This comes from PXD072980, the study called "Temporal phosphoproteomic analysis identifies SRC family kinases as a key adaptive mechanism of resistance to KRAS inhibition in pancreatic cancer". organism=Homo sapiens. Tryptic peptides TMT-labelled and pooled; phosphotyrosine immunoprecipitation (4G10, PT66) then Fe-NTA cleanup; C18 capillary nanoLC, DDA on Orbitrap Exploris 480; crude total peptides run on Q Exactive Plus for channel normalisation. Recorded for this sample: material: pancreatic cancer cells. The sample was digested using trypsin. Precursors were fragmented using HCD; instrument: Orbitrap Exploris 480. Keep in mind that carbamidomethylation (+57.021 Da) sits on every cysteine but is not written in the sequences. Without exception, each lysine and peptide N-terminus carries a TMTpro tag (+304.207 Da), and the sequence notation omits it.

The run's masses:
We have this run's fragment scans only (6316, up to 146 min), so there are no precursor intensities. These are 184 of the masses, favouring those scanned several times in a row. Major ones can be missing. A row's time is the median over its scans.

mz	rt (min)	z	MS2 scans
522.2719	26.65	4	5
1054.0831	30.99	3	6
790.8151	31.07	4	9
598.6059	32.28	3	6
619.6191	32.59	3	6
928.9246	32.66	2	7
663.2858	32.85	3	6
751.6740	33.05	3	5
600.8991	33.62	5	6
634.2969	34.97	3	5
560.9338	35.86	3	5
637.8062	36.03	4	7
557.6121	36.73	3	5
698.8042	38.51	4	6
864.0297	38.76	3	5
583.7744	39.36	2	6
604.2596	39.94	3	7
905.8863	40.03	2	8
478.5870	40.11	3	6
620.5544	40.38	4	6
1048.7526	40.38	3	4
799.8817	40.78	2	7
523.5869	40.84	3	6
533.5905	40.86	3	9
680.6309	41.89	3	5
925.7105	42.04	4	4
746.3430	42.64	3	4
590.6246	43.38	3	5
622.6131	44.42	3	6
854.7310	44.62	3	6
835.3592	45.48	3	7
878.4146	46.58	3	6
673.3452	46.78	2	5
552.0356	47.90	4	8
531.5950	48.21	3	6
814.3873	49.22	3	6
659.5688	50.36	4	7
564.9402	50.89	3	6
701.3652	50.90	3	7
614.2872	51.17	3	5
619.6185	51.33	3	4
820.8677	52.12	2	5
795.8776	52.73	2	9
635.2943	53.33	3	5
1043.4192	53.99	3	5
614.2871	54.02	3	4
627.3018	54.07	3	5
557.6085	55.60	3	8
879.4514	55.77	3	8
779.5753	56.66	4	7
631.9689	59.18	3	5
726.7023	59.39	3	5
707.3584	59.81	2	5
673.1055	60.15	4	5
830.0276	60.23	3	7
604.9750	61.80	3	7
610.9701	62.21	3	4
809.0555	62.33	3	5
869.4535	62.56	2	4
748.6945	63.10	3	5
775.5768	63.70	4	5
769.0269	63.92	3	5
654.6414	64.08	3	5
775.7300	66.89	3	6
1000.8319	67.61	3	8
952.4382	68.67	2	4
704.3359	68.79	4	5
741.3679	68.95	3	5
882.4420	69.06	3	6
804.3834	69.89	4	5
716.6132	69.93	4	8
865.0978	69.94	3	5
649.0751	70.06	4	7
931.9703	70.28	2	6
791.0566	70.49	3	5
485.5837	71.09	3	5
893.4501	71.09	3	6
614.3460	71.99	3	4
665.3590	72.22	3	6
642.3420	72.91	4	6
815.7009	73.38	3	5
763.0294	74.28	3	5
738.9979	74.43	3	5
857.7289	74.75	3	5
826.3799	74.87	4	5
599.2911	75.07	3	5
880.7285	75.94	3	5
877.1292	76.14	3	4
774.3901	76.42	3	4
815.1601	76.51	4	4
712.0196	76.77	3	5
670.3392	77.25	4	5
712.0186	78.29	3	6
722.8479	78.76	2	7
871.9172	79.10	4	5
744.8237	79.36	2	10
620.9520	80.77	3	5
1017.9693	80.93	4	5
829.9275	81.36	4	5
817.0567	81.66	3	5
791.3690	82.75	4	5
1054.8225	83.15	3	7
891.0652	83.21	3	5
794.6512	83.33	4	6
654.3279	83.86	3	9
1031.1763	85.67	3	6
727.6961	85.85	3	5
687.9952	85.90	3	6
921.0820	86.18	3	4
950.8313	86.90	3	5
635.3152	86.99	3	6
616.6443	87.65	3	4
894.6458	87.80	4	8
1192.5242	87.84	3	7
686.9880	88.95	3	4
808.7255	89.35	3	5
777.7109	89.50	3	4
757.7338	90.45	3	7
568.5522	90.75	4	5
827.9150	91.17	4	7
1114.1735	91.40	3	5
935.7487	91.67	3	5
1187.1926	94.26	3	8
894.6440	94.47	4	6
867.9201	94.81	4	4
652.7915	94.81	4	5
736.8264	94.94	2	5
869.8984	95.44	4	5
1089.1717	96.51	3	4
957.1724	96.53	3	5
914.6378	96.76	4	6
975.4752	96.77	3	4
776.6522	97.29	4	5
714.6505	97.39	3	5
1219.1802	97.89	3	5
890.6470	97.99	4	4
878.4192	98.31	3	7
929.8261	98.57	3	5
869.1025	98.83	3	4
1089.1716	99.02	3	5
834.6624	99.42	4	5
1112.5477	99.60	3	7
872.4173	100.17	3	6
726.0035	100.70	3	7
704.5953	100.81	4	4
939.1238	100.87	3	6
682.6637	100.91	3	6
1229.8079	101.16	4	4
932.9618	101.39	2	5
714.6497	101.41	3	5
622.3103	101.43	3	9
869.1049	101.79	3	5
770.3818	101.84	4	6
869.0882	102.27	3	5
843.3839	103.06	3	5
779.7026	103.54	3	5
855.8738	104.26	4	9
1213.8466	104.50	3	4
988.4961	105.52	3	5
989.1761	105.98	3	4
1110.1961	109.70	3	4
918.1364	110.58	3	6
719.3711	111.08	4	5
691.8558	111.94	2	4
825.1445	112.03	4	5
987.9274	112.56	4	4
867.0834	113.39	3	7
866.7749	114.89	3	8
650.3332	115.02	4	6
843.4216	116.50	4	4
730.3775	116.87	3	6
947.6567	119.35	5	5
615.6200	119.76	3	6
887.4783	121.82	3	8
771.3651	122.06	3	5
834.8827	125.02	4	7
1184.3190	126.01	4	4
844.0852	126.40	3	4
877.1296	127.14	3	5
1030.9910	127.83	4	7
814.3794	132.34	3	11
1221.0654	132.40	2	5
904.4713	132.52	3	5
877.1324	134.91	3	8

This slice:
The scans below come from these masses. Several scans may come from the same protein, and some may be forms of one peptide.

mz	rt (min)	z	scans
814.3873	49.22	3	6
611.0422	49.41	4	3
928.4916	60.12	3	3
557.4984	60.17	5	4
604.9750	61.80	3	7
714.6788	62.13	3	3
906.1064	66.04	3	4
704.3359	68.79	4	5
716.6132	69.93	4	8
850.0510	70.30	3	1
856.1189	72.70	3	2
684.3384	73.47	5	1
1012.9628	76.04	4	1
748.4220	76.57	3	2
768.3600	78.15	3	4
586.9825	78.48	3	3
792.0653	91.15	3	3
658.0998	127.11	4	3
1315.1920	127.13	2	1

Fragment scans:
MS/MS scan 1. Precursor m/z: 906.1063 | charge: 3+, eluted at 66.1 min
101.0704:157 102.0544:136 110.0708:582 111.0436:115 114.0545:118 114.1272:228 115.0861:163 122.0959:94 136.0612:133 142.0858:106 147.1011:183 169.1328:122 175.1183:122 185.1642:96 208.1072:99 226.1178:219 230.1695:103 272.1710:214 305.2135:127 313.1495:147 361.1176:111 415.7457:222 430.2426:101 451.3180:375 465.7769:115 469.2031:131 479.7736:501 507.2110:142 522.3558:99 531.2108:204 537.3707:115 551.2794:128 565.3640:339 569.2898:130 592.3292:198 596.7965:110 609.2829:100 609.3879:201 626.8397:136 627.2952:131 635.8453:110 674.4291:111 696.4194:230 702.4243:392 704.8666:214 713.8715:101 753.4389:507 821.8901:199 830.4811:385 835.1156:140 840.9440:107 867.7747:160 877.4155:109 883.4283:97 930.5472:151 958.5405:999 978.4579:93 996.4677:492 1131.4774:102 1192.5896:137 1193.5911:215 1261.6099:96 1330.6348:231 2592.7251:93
Peak assignments: y_1 451.3180 | y_2 522.3558 | y_3 609.3879 | y_4 696.4194 | y_5 753.4389 | y_6 996.4677 | y_8 1192.5896 | y_8^2 596.7965 | b_2 565.3640 | b_3 702.4243 | b_4 830.4811 | b_4^2 415.7457 | b_5 958.5405 | b_5^2 479.7736 | b_7^2 592.3292 | b_8^2 635.8453 | y_6-18 978.4579 | y_9-98 1261.6099 | b_8-18^2 626.8397 | b_10-98^2 713.8715 | a_2 537.3707 | a_3 674.4291 | a_5 930.5472 | internal-QP 226.1178 | internal-PQS 313.1495 | immonium Q 101.0704 | immonium H 110.0708 | cleaved tag 305.2135
Peptide: FIHQQPQSSS(ph)PVY(ph)GSSAK
Estimated confidence: 0.80
Not ruled out: FIHQQPQS(ph)SSPVY(ph)GSSAK - 0.10; FIHQQPQSS(ph)SPVY(ph)GSSAK - 0.05

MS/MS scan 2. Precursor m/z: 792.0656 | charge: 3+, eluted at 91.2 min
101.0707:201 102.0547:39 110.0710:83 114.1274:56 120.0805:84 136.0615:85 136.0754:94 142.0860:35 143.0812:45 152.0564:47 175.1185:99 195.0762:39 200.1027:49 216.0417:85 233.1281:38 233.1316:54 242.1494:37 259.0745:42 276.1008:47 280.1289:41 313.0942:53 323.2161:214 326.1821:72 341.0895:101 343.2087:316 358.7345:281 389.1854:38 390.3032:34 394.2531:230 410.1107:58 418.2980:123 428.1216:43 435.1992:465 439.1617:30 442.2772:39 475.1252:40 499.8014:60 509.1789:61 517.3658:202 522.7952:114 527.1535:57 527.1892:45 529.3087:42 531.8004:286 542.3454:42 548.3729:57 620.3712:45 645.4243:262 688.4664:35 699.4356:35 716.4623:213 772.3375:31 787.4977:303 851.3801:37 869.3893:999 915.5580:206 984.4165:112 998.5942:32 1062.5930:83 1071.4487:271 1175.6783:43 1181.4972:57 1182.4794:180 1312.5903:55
Peak assignments: y_1 175.1185 | y_3 343.2087 | y_4 442.2772 | y_5 529.3087 | y_6 772.3375 | y_7 869.3893 | y_7^2 435.1992 | y_8 984.4165 | y_9 1071.4487 | y_11 1312.5903 | b_1 418.2980 | b_2 517.3658 | b_3 645.4243 | b_4 716.4623 | b_5 787.4977 | b_6 915.5580 | b_7 1062.5930 | b_8 1175.6783 | y_3-17 326.1821 | y_7-18 851.3801 | y_10-18 1181.4972 | y_10-17 1182.4794 | b_4-17 699.4356 | b_7-64 998.5942 | a_1 390.3032 | a_4 688.4664 | internal-AA 143.0812 | internal-QA 200.1027 | internal-LQ 242.1494 | internal-QM(ox) 276.1008 | internal-PY(ph)-28 313.0942 | internal-PY(ph) 341.0895 | internal-QM(ox)L 389.1854 | internal-PY(ph)S-18 410.1107 | internal-PY(ph)S 428.1216 | internal-PY(ph)SV 527.1892 | immonium Q 101.0707 | immonium Y 136.0754 | immonium Y(ph) 216.0417
Peptide: LVQAAQM(ox)LQSDPY(ph)SVPAR
Estimated confidence: 0.99

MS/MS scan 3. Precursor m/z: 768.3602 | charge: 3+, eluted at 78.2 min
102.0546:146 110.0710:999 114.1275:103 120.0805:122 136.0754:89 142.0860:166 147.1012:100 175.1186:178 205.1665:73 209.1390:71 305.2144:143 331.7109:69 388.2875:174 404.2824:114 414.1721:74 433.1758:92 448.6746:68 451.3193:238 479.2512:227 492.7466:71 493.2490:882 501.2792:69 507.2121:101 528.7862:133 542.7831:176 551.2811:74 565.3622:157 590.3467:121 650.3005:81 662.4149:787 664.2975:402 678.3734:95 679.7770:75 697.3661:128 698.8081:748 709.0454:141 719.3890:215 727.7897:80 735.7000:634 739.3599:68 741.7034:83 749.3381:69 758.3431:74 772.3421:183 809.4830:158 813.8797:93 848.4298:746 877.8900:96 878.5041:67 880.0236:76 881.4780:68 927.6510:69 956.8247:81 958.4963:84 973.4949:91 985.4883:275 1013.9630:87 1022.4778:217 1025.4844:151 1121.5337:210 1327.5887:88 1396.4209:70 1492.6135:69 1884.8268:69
Peak assignments: y_1 451.3193 | y_2 565.3622 | y_3 662.4149 | y_3^2 331.7109 | y_4 809.4830 | b_1 404.2824 | b_3 590.3467 | b_4 719.3890 | b_5 848.4298 | b_6 985.4883 | b_6^2 493.2490 | b_7^2 542.7831 | b_8 1327.5887 | b_8^2 664.2975 | y_5-98 878.5041 | y_6-98 1121.5337 | b_9-98^2 698.8081 | b_10-98^2 772.3421 | b_12-98^2 877.8900 | prec-98^3 735.7000 | immonium E 102.0546 | immonium H 110.0710 | immonium F 120.0805 | immonium Y 136.0754 | cleaved tag 305.2144
Peptide: VGEEEHVY(ph)S(ph)FPNK
Estimated confidence: 0.99

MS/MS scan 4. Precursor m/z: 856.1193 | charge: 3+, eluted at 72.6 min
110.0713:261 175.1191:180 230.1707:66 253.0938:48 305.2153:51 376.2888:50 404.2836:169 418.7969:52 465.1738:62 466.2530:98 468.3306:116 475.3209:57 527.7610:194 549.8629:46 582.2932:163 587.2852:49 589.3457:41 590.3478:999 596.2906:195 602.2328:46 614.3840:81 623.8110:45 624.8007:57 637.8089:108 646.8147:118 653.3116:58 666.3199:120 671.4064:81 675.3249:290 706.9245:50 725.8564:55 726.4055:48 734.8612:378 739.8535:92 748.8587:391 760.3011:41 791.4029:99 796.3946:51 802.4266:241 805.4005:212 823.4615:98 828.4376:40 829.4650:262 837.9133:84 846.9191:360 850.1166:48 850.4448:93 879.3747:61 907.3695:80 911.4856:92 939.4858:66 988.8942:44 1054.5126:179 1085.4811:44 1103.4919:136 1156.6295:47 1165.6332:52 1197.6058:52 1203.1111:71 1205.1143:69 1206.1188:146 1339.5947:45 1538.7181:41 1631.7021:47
Peak assignments: y_1 175.1191 | y_4 466.2530 | y_6 726.4055 | y_8 911.4856 | y_11 1339.5947 | y_13 1631.7021 | b_2^2 418.7969 | b_3^2 468.3306 | b_4^2 549.8629 | b_5^2 614.3840 | b_6^2 671.4064 | b_7^2 706.9245 | b_8^2 828.4376 | prec-98^3 823.4615 | prec-18^3 850.1166 | prec-17^3 850.4448 | immonium H 110.0713 | cleaved tag 305.2153
Peptide: KVVYENAY(ph)GQFIGPHR
Estimated confidence: 0.99

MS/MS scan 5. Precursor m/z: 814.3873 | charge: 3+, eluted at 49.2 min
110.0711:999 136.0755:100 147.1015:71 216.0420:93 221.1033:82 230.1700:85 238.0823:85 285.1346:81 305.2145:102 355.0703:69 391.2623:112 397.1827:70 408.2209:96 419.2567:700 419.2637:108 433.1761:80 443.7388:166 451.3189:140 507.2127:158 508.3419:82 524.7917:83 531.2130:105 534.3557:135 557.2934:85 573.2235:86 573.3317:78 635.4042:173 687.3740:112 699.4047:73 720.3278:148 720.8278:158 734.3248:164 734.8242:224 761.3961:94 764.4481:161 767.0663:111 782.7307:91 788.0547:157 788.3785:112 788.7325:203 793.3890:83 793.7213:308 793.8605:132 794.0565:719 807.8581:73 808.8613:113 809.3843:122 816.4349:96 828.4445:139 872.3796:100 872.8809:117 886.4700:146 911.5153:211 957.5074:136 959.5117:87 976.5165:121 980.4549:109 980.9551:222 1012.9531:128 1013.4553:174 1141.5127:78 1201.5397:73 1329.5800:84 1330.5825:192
Peak assignments: y_1 451.3189 | y_3 699.4047 | y_4 828.4445 | b_1 419.2567 | b_3 573.3317 | b_4 687.3740 | b_6 886.4700 | b_7 957.5074 | b_9 1329.5800 | y_2-64 534.3557 | y_3-64 635.4042 | y_4-64 764.4481 | y_5-64 911.5153 | a_1 391.2623 | internal-PGNQ 397.1827 | immonium H 110.0711 | immonium Y 136.0755 | immonium Y(ph) 216.0420 | cleaved tag 305.2145
Peptide: NPGNQAAY(ph)EHFETM(ox)K
Estimated confidence: 0.99

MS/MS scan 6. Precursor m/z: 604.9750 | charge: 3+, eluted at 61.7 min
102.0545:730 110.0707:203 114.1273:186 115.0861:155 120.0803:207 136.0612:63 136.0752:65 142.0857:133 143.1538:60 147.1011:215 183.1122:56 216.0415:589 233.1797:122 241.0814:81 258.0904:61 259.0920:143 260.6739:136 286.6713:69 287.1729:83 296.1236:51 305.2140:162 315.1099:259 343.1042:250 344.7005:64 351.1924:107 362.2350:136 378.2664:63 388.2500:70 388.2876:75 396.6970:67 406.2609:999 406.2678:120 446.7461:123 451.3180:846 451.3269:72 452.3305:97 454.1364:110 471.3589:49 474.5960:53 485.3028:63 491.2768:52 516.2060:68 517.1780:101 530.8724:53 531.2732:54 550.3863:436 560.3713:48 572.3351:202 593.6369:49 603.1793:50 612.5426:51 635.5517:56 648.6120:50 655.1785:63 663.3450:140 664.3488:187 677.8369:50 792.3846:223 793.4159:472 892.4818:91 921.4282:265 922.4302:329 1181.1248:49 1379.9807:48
Peak assignments: y_1 451.3180 | y_2 550.3863 | y_3 793.4159 | y_4 892.4818 | y_4^2 446.7461 | b_1 406.2609 | b_3 663.3450 | b_4 792.3846 | b_5 921.4282 | b_2-18 485.3028 | a_1 378.2664 | immonium E 102.0545 | immonium Y 136.0752 | immonium Y(ph) 216.0415 | cleaved tag 305.2140
Peptide: TPCEEVY(ph)VK
Estimated confidence: 0.99

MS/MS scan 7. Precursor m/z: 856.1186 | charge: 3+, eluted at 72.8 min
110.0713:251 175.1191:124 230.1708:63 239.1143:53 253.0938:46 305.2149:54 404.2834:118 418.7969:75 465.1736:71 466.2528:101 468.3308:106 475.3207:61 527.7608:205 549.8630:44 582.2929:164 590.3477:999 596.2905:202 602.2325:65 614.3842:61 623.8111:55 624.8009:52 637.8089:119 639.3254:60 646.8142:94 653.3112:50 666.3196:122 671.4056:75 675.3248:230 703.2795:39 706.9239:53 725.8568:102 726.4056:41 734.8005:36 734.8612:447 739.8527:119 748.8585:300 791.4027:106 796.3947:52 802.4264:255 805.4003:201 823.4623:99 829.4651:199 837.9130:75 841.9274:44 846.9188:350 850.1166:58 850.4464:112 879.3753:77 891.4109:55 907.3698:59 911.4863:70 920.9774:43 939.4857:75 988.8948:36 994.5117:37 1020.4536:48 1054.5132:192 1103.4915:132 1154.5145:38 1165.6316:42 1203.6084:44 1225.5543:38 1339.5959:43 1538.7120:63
The same precursor as scan 4 and at about the same time. The peaks in common include scan 4's b_5^2, b_6^2, b_7^2, y_1, y_4, y_6, y_8 and y_11.
Peak assignments: y_1 175.1191 | y_4 466.2528 | y_6 726.4056 | y_8 911.4863 | y_9 1154.5145 | y_10 1225.5543 | y_11 1339.5959 | b_2^2 418.7969 | b_3^2 468.3308 | b_4^2 549.8630 | b_5^2 614.3842 | b_6^2 671.4056 | b_7^2 706.9239 | b_10^2 920.9774 | b_11^2 994.5117 | prec-98^3 823.4623 | prec-18^3 850.1166 | prec-17^3 850.4464 | immonium H 110.0713 | cleaved tag 305.2149
Peptide: KVVYENAY(ph)GQFIGPHR
Estimated confidence: 0.99

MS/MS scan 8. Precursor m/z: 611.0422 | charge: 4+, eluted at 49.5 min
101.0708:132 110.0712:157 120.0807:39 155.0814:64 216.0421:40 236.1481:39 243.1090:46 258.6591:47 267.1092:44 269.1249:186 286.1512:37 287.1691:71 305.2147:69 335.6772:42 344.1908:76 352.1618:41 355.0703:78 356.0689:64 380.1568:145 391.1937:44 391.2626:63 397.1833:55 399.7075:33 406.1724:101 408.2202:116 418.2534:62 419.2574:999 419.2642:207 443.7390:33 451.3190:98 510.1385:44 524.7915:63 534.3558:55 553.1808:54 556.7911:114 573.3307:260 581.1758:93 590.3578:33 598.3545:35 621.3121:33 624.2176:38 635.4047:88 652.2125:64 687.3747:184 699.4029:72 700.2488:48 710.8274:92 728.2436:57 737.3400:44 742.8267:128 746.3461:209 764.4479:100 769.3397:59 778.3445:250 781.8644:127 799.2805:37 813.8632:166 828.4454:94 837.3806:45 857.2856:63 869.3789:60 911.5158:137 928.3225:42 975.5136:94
The same neutral mass as scan 5, at another charge and at about the same time. Recurring here: that scan's b_1, b_3, b_4, y_1, y_3 and y_4.
Peak assignments: y_1 451.3190 | y_2 598.3545 | y_3 699.4029 | y_4 828.4454 | y_5 975.5136 | y_6^2 556.7911 | y_7^2 621.3121 | y_8^2 742.8267 | y_9^2 778.3445 | y_10^2 813.8632 | b_1 419.2574 | b_3 573.3307 | b_4 687.3747 | y_2-64 534.3558 | y_3-64 635.4047 | y_4-64 764.4479 | y_5-64 911.5158 | y_6-64^2 524.7915 | y_8-64^2 710.8274 | y_9-64^2 746.3461 | y_9-18^2 769.3397 | y_10-64^2 781.8644 | y_11-17^2 869.3789 | a_1 391.2626 | internal-PG 155.0814 | internal-NQ 243.1090 | internal-EH 267.1092 | internal-PGN 269.1249 | internal-PGNQ 397.1833 | internal-Y(ph)EH 510.1385 | internal-AY(ph)EH 581.1758 | immonium Q 101.0708 | immonium H 110.0712 | immonium F 120.0807 | immonium Y(ph) 216.0421 | cleaved tag 305.2147
Peptide: NPGNQAAY(ph)EHFETM(ox)K
Estimated confidence: 0.99

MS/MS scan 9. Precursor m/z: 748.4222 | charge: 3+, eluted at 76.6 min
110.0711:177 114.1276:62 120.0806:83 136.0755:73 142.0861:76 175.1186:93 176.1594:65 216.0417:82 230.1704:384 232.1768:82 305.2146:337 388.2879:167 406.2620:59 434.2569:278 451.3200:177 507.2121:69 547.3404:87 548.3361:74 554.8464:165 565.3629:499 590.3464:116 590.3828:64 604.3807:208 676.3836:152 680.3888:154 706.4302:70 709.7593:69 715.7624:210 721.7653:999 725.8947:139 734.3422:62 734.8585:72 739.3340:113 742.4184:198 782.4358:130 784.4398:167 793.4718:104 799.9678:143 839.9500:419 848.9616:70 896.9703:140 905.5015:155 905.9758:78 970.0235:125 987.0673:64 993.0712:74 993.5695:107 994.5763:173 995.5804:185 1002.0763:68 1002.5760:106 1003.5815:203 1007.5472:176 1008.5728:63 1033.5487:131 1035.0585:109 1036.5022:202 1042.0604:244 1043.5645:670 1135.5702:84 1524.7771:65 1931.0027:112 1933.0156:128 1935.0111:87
Peak assignments: y_1 451.3200 | y_2 565.3629 | y_3 680.3888 | y_4 793.4718 | y_5 1036.5022 | y_6 1135.5702 | y_7^2 784.4398 | y_8^2 848.9616 | y_9^2 905.5015 | b_1 434.2569 | b_2 547.3404 | b_3 676.3836 | b_4^2 554.8464 | b_5^2 604.3807 | b_6^2 725.8947 | b_7^2 782.4358 | b_8^2 839.9500 | b_9^2 896.9703 | y_2-17 548.3361 | a_1 406.2620 | prec-98^3 715.7624 | prec-18^3 742.4184 | immonium Y 136.0755 | immonium Y(ph) 216.0417 | cleaved tag 305.2146
Peptide: EIEKVY(ph)LDNK
Estimated confidence: 0.99

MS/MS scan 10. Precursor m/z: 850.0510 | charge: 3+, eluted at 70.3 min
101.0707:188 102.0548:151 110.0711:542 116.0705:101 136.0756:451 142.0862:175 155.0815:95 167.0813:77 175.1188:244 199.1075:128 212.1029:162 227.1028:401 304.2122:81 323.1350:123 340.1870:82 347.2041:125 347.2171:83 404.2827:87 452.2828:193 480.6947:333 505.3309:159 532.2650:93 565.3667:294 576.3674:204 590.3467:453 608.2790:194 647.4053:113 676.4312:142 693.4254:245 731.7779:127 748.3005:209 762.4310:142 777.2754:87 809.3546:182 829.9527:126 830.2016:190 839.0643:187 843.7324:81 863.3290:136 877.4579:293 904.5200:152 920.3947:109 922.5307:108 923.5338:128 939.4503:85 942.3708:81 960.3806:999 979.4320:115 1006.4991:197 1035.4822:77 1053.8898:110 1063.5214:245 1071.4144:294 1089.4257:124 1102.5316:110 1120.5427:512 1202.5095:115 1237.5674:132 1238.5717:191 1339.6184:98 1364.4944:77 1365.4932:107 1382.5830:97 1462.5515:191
Peak assignments: y_1 175.1188 | y_3 347.2041 | y_6 748.3005 | y_7 863.3290 | y_8 960.3806 | y_8^2 480.6947 | y_9 1089.4257 | y_10 1202.5095 | b_2 505.3309 | b_3 576.3674 | b_4 647.4053 | b_5 762.4310 | b_6 877.4579 | b_7 1006.4991 | b_8 1063.5214 | b_9 1120.5427 | y_8-18 942.3708 | y_9-18 1071.4144 | b_9-18 1102.5316 | internal-GP 155.0815 | internal-PE-28 199.1075 | internal-GGP 212.1029 | internal-PE 227.1028 | internal-PEL 340.1870 | immonium E 102.0548 | immonium Y 136.0756
Peptide: SLAADDEGGPELEPDY(ph)GTATR
Estimated confidence: 0.99

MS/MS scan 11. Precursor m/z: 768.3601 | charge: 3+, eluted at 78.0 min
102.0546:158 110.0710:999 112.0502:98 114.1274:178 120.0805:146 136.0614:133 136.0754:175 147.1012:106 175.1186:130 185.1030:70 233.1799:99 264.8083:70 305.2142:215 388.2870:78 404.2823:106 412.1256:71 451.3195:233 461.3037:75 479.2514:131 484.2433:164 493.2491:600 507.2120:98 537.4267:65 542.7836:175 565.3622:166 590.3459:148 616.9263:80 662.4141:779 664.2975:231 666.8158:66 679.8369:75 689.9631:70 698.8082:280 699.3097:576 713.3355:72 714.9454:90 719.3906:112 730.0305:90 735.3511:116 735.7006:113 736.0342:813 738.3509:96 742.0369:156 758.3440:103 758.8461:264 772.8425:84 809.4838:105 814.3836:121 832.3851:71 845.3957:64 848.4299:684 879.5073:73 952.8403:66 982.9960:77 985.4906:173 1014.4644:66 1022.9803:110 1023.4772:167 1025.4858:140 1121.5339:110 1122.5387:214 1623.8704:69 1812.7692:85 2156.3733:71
Same precursor as scan 3 and at about the same time. Recurring here: scan 3's b_6, b_6^2, b_7^2, b_8^2, y_1, y_2, y_3 and y_4.
Peak assignments: y_1 451.3195 | y_2 565.3622 | y_3 662.4141 | y_4 809.4838 | b_1 404.2823 | b_2 461.3037 | b_3 590.3459 | b_4 719.3906 | b_5 848.4299 | b_6 985.4906 | b_6^2 493.2491 | b_7^2 542.7836 | b_8^2 664.2975 | y_6-98 1121.5339 | b_6-18^2 484.2433 | b_9-98^2 698.8082 | prec-98^3 735.7006 | internal-S(ph)FP 412.1256 | immonium E 102.0546 | immonium H 110.0710 | immonium F 120.0805 | immonium Y 136.0754 | cleaved tag 305.2142
Peptide: VGEEEHVY(ph)S(ph)FPNK
Estimated confidence: 0.99

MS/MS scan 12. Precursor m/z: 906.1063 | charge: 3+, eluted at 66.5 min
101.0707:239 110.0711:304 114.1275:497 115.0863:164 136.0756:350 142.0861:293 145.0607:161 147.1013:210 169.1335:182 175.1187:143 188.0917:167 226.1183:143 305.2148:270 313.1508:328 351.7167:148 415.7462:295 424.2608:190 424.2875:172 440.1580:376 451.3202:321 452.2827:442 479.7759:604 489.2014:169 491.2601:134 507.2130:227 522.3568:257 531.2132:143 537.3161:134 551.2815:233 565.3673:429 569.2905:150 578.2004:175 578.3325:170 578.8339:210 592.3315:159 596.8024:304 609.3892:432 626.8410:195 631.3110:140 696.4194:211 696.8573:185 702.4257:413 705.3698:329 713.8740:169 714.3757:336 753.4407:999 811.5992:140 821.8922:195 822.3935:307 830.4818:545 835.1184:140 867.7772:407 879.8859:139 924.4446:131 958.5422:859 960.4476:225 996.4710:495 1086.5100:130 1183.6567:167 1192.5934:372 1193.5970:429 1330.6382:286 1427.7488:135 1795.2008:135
Peak assignments: y_1 451.3202 | y_2 522.3568 | y_3 609.3892 | y_4 696.4194 | y_5 753.4407 | y_6 996.4710 | y_8 1192.5934 | y_8^2 596.8024 | y_13^2 879.8859 | b_1 452.2827 | b_2 565.3673 | b_3 702.4257 | b_3^2 351.7167 | b_4 830.4818 | b_4^2 415.7462 | b_5 958.5422 | b_5^2 479.7759 | b_7 1183.6567 | b_7^2 592.3315 | y_9-98^2 631.3110 | b_8-18^2 626.8410 | b_10-98^2 713.8740 | a_1 424.2875 | internal-GS 145.0607 | internal-QP 226.1183 | internal-PQS 313.1508 | internal-PVY(ph) 440.1580 | immonium Q 101.0707 | immonium H 110.0711 | immonium Y 136.0756 | cleaved tag 305.2148 | y_8 13C 1193.5970
Peptide: FIHQQPQSSS(ph)PVY(ph)GSSAK
Estimated confidence: 0.50
Not ruled out: FIHQQPQS(ph)SSPVY(ph)GSSAK - 0.40

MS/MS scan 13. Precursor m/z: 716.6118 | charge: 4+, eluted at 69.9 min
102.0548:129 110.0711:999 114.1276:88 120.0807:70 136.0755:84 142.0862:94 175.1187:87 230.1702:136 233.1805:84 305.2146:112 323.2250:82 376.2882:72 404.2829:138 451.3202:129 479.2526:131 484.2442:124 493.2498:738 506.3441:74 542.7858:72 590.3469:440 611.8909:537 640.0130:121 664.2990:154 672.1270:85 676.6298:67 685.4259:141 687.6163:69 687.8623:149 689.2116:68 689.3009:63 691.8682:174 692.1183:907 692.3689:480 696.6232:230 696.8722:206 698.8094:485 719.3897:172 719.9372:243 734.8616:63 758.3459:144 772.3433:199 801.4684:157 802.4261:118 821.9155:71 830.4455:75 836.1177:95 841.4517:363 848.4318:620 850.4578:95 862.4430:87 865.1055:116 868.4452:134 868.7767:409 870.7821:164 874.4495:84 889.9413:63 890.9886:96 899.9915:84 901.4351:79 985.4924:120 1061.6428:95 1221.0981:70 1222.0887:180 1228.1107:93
Against scan 3, this peptide measures about 560.36 Da heavier. Shared peaks include scan 3's b_3, b_4, b_5, b_6, b_6^2, b_7^2, b_8^2 and y_1. Moved by the same mass, divided by the ion's charge: that scan's y_3^2 to 611.8909 (y_5^2 here).
Peak assignments: y_1 451.3202 | y_3^2 506.3441 | y_5^2 611.8909 | y_6^2 685.4259 | b_1 404.2829 | b_3 590.3469 | b_4 719.3897 | b_5 848.4318 | b_6 985.4924 | b_6^2 493.2498 | b_7^2 542.7858 | b_8^2 664.2990 | y_7-98^2 719.9372 | y_8-98^2 841.4517 | y_9-98^2 890.9886 | b_6-18^2 484.2442 | b_9-98^2 698.8094 | b_10-98^2 772.3433 | a_1 376.2882 | prec-98^4 692.1183 | immonium E 102.0548 | immonium H 110.0711 | immonium F 120.0807 | immonium Y 136.0755 | cleaved tag 305.2146 | prec-98^4 13C 692.3689
Peptide: VGEEEHVY(ph)S(ph)FPNKQK
Estimated confidence: 0.99

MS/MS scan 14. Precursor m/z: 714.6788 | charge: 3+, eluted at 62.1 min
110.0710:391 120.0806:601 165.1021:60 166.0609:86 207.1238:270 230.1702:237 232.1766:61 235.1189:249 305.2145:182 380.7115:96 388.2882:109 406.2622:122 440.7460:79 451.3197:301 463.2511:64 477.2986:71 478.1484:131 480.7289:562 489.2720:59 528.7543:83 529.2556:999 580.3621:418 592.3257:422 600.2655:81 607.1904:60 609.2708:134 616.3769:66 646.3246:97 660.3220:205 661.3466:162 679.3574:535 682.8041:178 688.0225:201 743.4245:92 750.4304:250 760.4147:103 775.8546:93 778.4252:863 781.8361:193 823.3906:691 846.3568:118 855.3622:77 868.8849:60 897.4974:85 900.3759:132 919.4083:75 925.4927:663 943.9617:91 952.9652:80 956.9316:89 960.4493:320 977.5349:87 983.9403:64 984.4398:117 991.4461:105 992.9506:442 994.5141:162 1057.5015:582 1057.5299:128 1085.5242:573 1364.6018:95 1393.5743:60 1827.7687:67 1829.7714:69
Peak assignments: y_1 451.3197 | y_2 580.3621 | y_3 823.3906 | y_4 960.4493 | y_4^2 480.7289 | y_5 1057.5015 | y_5^2 529.2556 | y_6^2 609.2708 | y_7 1364.6018 | y_7^2 682.8041 | y_9^2 775.8546 | y_11^2 868.8849 | b_1 406.2622 | b_2 477.2986 | b_3 592.3257 | b_4 679.3574 | b_5 778.4252 | b_6 925.4927 | b_7 1085.5242 | b_9^2 660.3220 | b_10^2 781.8361 | b_11^2 846.3568 | y_6-18^2 600.2655 | b_4-18 661.3466 | b_5-18 760.4147 | a_5 750.4304 | a_6 897.4974 | a_7 1057.5299 | internal-PH-28 207.1238 | internal-PH 235.1189 | internal-PHY(ph) 478.1484 | internal-PHY(ph)E 607.1904 | immonium H 110.0710 | immonium F 120.0806 | cleaved tag 305.2145
Peptide: TADSVFCPHY(ph)EK
Estimated confidence: 0.99

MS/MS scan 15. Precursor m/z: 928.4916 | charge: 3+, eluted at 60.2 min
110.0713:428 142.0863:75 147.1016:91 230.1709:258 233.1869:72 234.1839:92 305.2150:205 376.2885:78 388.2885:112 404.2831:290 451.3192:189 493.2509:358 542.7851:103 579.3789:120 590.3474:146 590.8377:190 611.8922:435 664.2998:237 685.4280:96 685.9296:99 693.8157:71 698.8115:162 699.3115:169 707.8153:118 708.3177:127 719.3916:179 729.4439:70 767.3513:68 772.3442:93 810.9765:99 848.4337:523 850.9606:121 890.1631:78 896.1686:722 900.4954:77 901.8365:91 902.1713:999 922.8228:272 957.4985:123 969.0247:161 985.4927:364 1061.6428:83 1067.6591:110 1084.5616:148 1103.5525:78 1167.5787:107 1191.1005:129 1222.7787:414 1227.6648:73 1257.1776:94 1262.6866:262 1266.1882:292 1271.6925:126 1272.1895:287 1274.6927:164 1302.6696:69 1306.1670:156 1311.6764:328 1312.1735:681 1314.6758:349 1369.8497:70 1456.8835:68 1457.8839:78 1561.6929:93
Against scan 13, this peptide measures about 79.97 Da lighter. Recurring here: that scan's b_5, b_6, b_6^2, b_7^2, b_8^2, y_1, y_5^2 and y_6^2.
Peak assignments: y_1 451.3192 | y_2 579.3789 | y_5 1222.7787 | y_5^2 611.8922 | y_6 1369.8497 | y_6^2 685.4280 | y_7 1456.8835 | b_1 404.2831 | b_3 590.3474 | b_4 719.3916 | b_5 848.4337 | b_6 985.4927 | b_6^2 493.2509 | b_7 1084.5616 | b_7^2 542.7851 | b_8^2 664.2998 | b_9^2 707.8153 | b_10 1561.6929 | b_9-18^2 698.8115 | b_10-18^2 772.3442 | a_1 376.2885 | a_6 957.4985 | prec-17^3 922.8228 | immonium H 110.0713 | cleaved tag 305.2150 | y_6^2 13C 685.9296 | b_9-18^2 13C 699.3115 | b_9^2 13C 708.3177 | y_7 13C 1457.8839
Peptide: VGEEEHVY(ph)SFPNKQK
Estimated confidence: 0.99

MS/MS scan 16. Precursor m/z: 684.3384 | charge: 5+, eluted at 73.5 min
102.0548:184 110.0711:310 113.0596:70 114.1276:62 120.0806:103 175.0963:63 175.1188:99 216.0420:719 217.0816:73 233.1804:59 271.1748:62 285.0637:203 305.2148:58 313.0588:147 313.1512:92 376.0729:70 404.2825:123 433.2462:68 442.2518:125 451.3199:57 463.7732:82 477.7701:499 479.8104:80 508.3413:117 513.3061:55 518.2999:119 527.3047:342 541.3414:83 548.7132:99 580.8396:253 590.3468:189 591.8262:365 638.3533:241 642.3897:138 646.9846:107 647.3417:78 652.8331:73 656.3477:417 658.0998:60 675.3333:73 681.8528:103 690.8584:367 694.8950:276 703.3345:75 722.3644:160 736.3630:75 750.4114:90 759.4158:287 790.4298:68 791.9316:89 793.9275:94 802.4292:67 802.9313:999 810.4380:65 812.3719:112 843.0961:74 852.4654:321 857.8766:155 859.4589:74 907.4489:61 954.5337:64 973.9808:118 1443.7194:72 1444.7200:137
Peak assignments: y_1 175.1188 | y_5^2 479.8104 | y_7^2 580.8396 | y_8^2 638.3533 | y_9^2 694.8950 | y_10^2 759.4158 | y_11^2 802.9313 | y_12^2 852.4654 | y_13^2 973.9808 | b_1 404.2825 | b_2 541.3414 | b_2^2 271.1748 | b_3 642.3897 | b_6^2 442.2518 | b_7 954.5337 | b_7^2 477.7701 | b_8^2 527.3047 | b_9^2 591.8262 | b_10^2 656.3477 | b_11^2 736.3630 | b_12^2 857.8766 | y_10-18^2 750.4114 | y_11-18^2 793.9275 | b_6-18^2 433.2462 | b_8-18^2 518.2999 | b_10-18^2 647.3417 | internal-SE 217.0816 | internal-PSGA 313.1512 | immonium E 102.0548 | immonium H 110.0711 | immonium Y(ph) 216.0420 | cleaved tag 305.2148
Peptide: VHTPSGAVEECY(ph)VSELDSDKHTIR
Estimated confidence: 0.99

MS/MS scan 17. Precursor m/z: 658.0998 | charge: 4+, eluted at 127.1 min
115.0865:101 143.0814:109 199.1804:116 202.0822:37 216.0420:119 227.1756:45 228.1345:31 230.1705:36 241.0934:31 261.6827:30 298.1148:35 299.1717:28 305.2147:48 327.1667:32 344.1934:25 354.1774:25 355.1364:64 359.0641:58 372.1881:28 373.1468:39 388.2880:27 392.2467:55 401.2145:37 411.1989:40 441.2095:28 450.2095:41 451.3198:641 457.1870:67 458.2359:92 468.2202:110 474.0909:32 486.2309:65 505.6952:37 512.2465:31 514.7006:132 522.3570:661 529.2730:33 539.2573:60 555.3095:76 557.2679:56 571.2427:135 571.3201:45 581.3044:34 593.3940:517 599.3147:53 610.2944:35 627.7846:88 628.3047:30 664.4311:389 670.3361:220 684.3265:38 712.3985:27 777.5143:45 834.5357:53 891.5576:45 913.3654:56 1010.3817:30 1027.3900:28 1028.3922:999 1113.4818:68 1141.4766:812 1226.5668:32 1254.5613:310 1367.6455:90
Peak assignments: y_1 451.3198 | y_2 522.3570 | y_2^2 261.6827 | y_3 593.3940 | y_4 664.4311 | y_5 777.5143 | y_6 834.5357 | y_7 891.5576 | b_1 392.2467 | b_2 555.3095 | b_3 670.3361 | b_4 913.3654 | b_5 1028.3922 | b_6 1141.4766 | b_7 1254.5613 | b_8 1367.6455 | b_5-18 1010.3817 | a_6 1113.4818 | a_7 1226.5668 | internal-AA-28 115.0865 | internal-AA 143.0814 | internal-LI-28 199.1804 | internal-GGS 202.0822 | internal-LI 227.1756 | internal-IGG 228.1345 | internal-GGLA 299.1717 | internal-DY(ph) 359.0641 | internal-DY(ph)D 474.0909 | immonium Y(ph) 216.0420 | cleaved tag 305.2147
Peptide: SYDY(ph)DLIIIGGGSGGLAAAK
Estimated confidence: 0.99

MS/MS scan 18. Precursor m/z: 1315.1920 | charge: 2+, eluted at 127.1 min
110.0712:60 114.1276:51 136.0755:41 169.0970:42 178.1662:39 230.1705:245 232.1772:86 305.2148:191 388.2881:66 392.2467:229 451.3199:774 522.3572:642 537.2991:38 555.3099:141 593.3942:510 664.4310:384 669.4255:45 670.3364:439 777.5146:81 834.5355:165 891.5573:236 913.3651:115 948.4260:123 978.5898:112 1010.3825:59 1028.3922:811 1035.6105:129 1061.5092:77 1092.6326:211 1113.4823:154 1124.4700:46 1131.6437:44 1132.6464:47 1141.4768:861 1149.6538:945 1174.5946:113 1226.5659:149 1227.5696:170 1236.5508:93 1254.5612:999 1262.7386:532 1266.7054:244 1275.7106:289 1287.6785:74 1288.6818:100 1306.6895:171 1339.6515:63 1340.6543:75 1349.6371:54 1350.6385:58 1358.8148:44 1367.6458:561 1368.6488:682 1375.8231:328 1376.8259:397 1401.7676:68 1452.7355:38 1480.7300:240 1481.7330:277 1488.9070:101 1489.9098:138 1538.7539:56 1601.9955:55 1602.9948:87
The same neutral mass as scan 17, in a different charge state and at about the same time. The peaks in common include scan 17's b_8, y_1, y_2, y_3, y_4, y_5, y_6 and y_7.
Peak assignments: y_1 451.3199 | y_2 522.3572 | y_3 593.3942 | y_4 664.4310 | y_5 777.5146 | y_6 834.5355 | y_7 891.5573 | y_8 978.5898 | y_9 1035.6105 | y_10 1092.6326 | y_11 1149.6538 | y_12 1262.7386 | y_13 1375.8231 | y_14 1488.9070 | y_15 1601.9955 | b_1 392.2467 | b_2 555.3099 | b_3 670.3364 | b_4 913.3651 | b_5 1028.3922 | b_6 1141.4768 | b_7 1254.5612 | b_8 1367.6458 | b_9 1480.7300 | y_11-18 1131.6437 | b_2-18 537.2991 | b_5-18 1010.3825 | b_7-18 1236.5508 | b_8-18 1349.6371 | a_6 1113.4823 | a_7 1226.5659 | a_8 1339.6515 | a_9 1452.7355 | prec-17^2 1306.6895 | immonium Y 136.0755 | cleaved tag 305.2148 | y_11-18 13C 1132.6464 | a_7 13C 1227.5696 | a_8 13C 1340.6543 | b_8-18 13C 1350.6385 | b_8 13C 1368.6488 | y_13 13C 1376.8259 | b_9 13C 1481.7330 | y_14 13C 1489.9098 | y_15 13C 1602.9948
Peptide: SYDY(ph)DLIIIGGGSGGLAAAK
Estimated confidence: 0.99

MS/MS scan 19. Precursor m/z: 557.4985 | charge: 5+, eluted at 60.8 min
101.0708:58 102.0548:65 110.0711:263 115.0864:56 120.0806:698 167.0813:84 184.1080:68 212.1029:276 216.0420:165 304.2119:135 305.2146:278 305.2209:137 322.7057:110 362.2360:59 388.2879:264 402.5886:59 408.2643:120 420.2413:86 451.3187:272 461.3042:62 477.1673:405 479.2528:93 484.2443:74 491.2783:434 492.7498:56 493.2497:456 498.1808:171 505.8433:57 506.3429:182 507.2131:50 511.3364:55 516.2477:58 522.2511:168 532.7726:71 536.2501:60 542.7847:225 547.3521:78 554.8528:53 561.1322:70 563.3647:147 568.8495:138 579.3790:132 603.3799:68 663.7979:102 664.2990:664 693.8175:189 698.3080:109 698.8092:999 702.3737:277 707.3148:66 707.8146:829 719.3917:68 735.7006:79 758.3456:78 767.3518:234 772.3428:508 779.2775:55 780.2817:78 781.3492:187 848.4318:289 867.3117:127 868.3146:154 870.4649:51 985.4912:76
Same neutral mass as scan 15, in a different charge state. Recurring here: that scan's b_5, b_6, b_6^2, b_7^2, b_8^2, b_9^2, y_1 and y_2.
Peak assignments: y_1 451.3187 | y_2 579.3790 | y_3^2 506.3429 | y_4^2 563.3647 | y_5^3 408.2643 | b_2 461.3042 | b_4 719.3917 | b_5 848.4318 | b_6 985.4912 | b_6^2 493.2497 | b_7^2 542.7847 | b_8^2 664.2990 | b_9^2 707.8146 | b_10^2 781.3492 | b_13^3 735.7006 | y_4-17^2 554.8528 | y_5-17^2 603.3799 | b_6-18^2 484.2443 | b_9-18^2 698.8092 | b_10-18^2 772.3428 | internal-PN-28 184.1080 | internal-PN 212.1029 | internal-NK 547.3521 | immonium Q 101.0708 | immonium E 102.0548 | immonium H 110.0711 | immonium F 120.0806 | immonium Y(ph) 216.0420 | cleaved tag 305.2146
Peptide: VGEEEHVY(ph)SFPNKQK
Estimated confidence: 0.99

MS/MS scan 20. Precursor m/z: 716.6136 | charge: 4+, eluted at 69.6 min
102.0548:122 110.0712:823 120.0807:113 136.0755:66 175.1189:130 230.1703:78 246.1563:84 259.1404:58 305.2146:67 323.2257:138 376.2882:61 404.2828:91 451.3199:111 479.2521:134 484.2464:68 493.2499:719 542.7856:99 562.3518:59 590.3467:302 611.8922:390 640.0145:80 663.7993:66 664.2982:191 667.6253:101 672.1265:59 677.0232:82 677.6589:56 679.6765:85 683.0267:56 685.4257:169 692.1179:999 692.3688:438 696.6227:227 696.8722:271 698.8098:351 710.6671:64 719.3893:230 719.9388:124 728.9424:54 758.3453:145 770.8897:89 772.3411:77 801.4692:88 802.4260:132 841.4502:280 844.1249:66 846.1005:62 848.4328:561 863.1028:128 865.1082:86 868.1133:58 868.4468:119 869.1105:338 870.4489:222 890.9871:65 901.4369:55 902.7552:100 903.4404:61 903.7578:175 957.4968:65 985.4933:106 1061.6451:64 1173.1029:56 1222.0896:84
Same precursor as scan 13 and at about the same time. The peaks in common include scan 13's b_5, b_6, b_6^2, b_7^2, b_8^2, y_1, y_5^2 and y_6^2.
Peak assignments: y_1 451.3199 | y_5^2 611.8922 | y_6^2 685.4257 | b_1 404.2828 | b_3 590.3467 | b_4 719.3893 | b_5 848.4328 | b_6 985.4933 | b_6^2 493.2499 | b_7^2 542.7856 | b_8^2 664.2982 | y_7-98^2 719.9388 | y_8-98^2 841.4502 | y_9-98^2 890.9871 | b_6-18^2 484.2464 | b_9-98^2 698.8098 | b_10-98^2 772.3411 | a_1 376.2882 | a_3 562.3518 | a_6 957.4968 | prec-98^4 692.1179 | immonium E 102.0548 | immonium H 110.0712 | immonium F 120.0807 | immonium Y 136.0755 | cleaved tag 305.2146 | prec-98^4 13C 692.3688
Peptide: VGEEEHVY(ph)S(ph)FPNKQK
Estimated confidence: 0.99

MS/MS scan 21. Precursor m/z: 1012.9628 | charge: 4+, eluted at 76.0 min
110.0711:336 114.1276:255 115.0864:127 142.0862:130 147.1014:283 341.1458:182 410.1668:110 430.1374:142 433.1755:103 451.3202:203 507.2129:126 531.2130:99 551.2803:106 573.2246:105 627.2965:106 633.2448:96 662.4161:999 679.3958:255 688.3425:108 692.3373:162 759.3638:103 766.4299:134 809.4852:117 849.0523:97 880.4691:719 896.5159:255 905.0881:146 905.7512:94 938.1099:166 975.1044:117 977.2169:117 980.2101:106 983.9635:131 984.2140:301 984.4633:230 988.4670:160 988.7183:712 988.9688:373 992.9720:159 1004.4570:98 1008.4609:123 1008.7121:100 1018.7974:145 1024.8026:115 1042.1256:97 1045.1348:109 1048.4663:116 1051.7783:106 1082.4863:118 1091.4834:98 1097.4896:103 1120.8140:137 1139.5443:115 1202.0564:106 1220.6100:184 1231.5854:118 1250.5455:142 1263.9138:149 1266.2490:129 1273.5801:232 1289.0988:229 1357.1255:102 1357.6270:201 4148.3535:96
Relative to scan 3, this peptide measures about 1745.76 Da heavier. Recurring here: scan 3's y_1, y_3 and y_4.
Peak assignments: y_1 451.3202 | y_3 662.4161 | y_4 809.4852 | y_5 896.5159 | y_6 1139.5443 | y_8^2 688.3425 | y_14^3 692.3373 | b_4 679.3958 | b_5 766.4299 | b_6 880.4691 | b_9 1220.6100 | b_25^3 1051.7783 | b_23-98^2 1357.1255 | prec-98^4 988.4670 | prec-18^4 1008.4609 | prec-17^4 1008.7121 | internal-PQD 341.1458 | internal-VY(ph)S 430.1374 | immonium H 110.0711 | prec-98^4 13C 988.7183 | prec-98^4 13C2 988.9688 | b_23-98^2 13C 1357.6270
Peptide: TSSVSNPQDSVGS(ph)PCSRVGEEEHVY(ph)SFPNK
Estimated confidence: 0.60
Not ruled out: TSSVSNPQDSVGSPCS(ph)RVGEEEHVY(ph)SFPNK - 0.15; TSSVSNPQDS(ph)VGSPCSRVGEEEHVY(ph)SFPNK - 0.15

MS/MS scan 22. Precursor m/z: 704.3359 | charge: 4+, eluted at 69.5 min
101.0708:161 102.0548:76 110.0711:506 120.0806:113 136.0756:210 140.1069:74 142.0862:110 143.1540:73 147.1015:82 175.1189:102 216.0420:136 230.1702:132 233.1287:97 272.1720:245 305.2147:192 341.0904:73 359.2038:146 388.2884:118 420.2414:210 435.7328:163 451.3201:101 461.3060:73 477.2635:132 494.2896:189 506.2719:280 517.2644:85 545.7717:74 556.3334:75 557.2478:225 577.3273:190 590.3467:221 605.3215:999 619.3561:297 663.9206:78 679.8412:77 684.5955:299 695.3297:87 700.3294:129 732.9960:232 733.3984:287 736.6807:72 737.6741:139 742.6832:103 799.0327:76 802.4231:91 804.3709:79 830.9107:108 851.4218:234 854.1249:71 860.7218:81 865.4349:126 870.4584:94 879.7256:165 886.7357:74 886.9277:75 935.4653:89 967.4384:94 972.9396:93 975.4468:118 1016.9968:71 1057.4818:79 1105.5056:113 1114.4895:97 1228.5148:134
Peak assignments: y_1 175.1189 | y_2 272.1720 | y_3 359.2038 | y_4 506.2719 | y_5 619.3561 | y_6 733.3984 | y_7 870.4584 | y_7^2 435.7328 | y_8^2 557.2478 | y_9 1228.5148 | y_10^2 830.9107 | y_12^2 975.4468 | y_14^2 1105.5056 | y_16^3 799.0327 | b_1 420.2414 | b_2 477.2635 | b_3 605.3215 | b_5 865.4349 | b_9^2 851.4218 | b_10^2 972.9396 | y_11-17^2 886.9277 | a_3 577.3273 | prec-98^4 679.8412 | immonium Q 101.0708 | immonium E 102.0548 | immonium H 110.0711 | immonium F 120.0806 | immonium Y 136.0756 | immonium Y(ph) 216.0420 | cleaved tag 305.2147
Peptide: DGQPYCEKDY(ph)HNLFSPR
Estimated confidence: 0.99

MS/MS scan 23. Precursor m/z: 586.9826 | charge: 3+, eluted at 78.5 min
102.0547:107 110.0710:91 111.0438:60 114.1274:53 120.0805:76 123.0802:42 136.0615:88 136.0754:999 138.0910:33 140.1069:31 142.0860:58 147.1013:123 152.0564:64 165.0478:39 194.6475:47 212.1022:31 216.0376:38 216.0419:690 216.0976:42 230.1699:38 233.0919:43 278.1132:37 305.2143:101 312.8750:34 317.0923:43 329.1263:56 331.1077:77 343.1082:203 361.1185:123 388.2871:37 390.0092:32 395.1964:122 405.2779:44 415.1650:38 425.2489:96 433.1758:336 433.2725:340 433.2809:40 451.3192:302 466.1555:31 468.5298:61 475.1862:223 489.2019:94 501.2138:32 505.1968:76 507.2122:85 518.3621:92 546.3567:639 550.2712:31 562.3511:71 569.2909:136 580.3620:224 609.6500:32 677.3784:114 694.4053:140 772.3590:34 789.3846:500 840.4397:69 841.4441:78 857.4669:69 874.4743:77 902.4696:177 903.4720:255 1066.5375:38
Peak assignments: y_1 451.3192 | y_2 580.3620 | y_3 694.4053 | y_4 857.4669 | b_1 433.2725 | b_2 546.3567 | b_3 789.3846 | b_4 902.4696 | y_2-18 562.3511 | y_3-17 677.3784 | y_4-17 840.4397 | b_3-17 772.3590 | a_1 405.2779 | a_2 518.3621 | a_4 874.4743 | internal-YN 278.1132 | immonium E 102.0547 | immonium Y 136.0754 | immonium Y(ph) 216.0419 | cleaved tag 305.2143
Peptide: QIY(ph)IYNEK
Estimated confidence: 0.99

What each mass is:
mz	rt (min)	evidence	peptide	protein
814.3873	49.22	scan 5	NPGNQAAY(ph)EHFETM(ox)K	VCL
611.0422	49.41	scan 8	NPGNQAAY(ph)EHFETM(ox)K	VCL
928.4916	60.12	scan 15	VGEEEHVY(ph)SFPNKQK	PXN
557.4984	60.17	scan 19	VGEEEHVY(ph)SFPNKQK	PXN
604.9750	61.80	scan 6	TPCEEVY(ph)VK	FLNC
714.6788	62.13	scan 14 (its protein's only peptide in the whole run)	TADSVFCPHY(ph)EK	EFNB2 (rests on one peptide)
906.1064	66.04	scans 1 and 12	FIHQQPQSSS(ph)PVY(ph)GSSAK (site uncertain)	PXN
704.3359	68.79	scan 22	DGQPYCEKDY(ph)HNLFSPR	PXN
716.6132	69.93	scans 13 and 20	VGEEEHVY(ph)S(ph)FPNKQK	PXN
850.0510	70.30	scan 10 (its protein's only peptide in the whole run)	SLAADDEGGPELEPDY(ph)GTATR	ARVCF (rests on one peptide)
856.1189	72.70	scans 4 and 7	KVVYENAY(ph)GQFIGPHR	TXNRD1
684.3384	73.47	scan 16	VHTPSGAVEECY(ph)VSELDSDKHTIR	FLNC
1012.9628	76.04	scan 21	TSSVSNPQDSVGS(ph)PCSRVGEEEHVY(ph)SFPNK (site uncertain)	PXN
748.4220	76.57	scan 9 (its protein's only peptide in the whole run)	EIEKVY(ph)LDNK	UACA (rests on one peptide)
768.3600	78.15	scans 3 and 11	VGEEEHVY(ph)S(ph)FPNK	PXN
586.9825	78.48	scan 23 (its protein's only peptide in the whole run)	QIY(ph)IYNEK	NUP93 (rests on one peptide)
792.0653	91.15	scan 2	LVQAAQM(ox)LQSDPY(ph)SVPAR	VCL
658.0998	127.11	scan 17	SYDY(ph)DLIIIGGGSGGLAAAK	TXNRD1
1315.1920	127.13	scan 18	SYDY(ph)DLIIIGGGSGGLAAAK	TXNRD1

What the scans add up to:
- Scans 1, 3, 11, 12, 13, 15, 19, 20, 21 and 22: 5 peptides of Paxillin (PXN, P49023). These scans cover residues 76-125 and 400-416 of its 591 residues.
- Scans 2, 5 and 8: 2 peptides of Vinculin (VCL, P18206). These scans cover residues 88-105 and 685-699 of its 1134 residues.
- Scans 4, 7, 17 and 18: 2 peptides of Thioredoxin reductase 1, cytoplasmic (TXNRD1, Q16881). These scans cover residues 160-179 and 274-289 of its 649 residues.
- Scans 6 and 16: 2 peptides of Filamin-C (FLNC, Q14315). These scans cover residues 2444-2467 and 2677-2685 of its 2725 residues.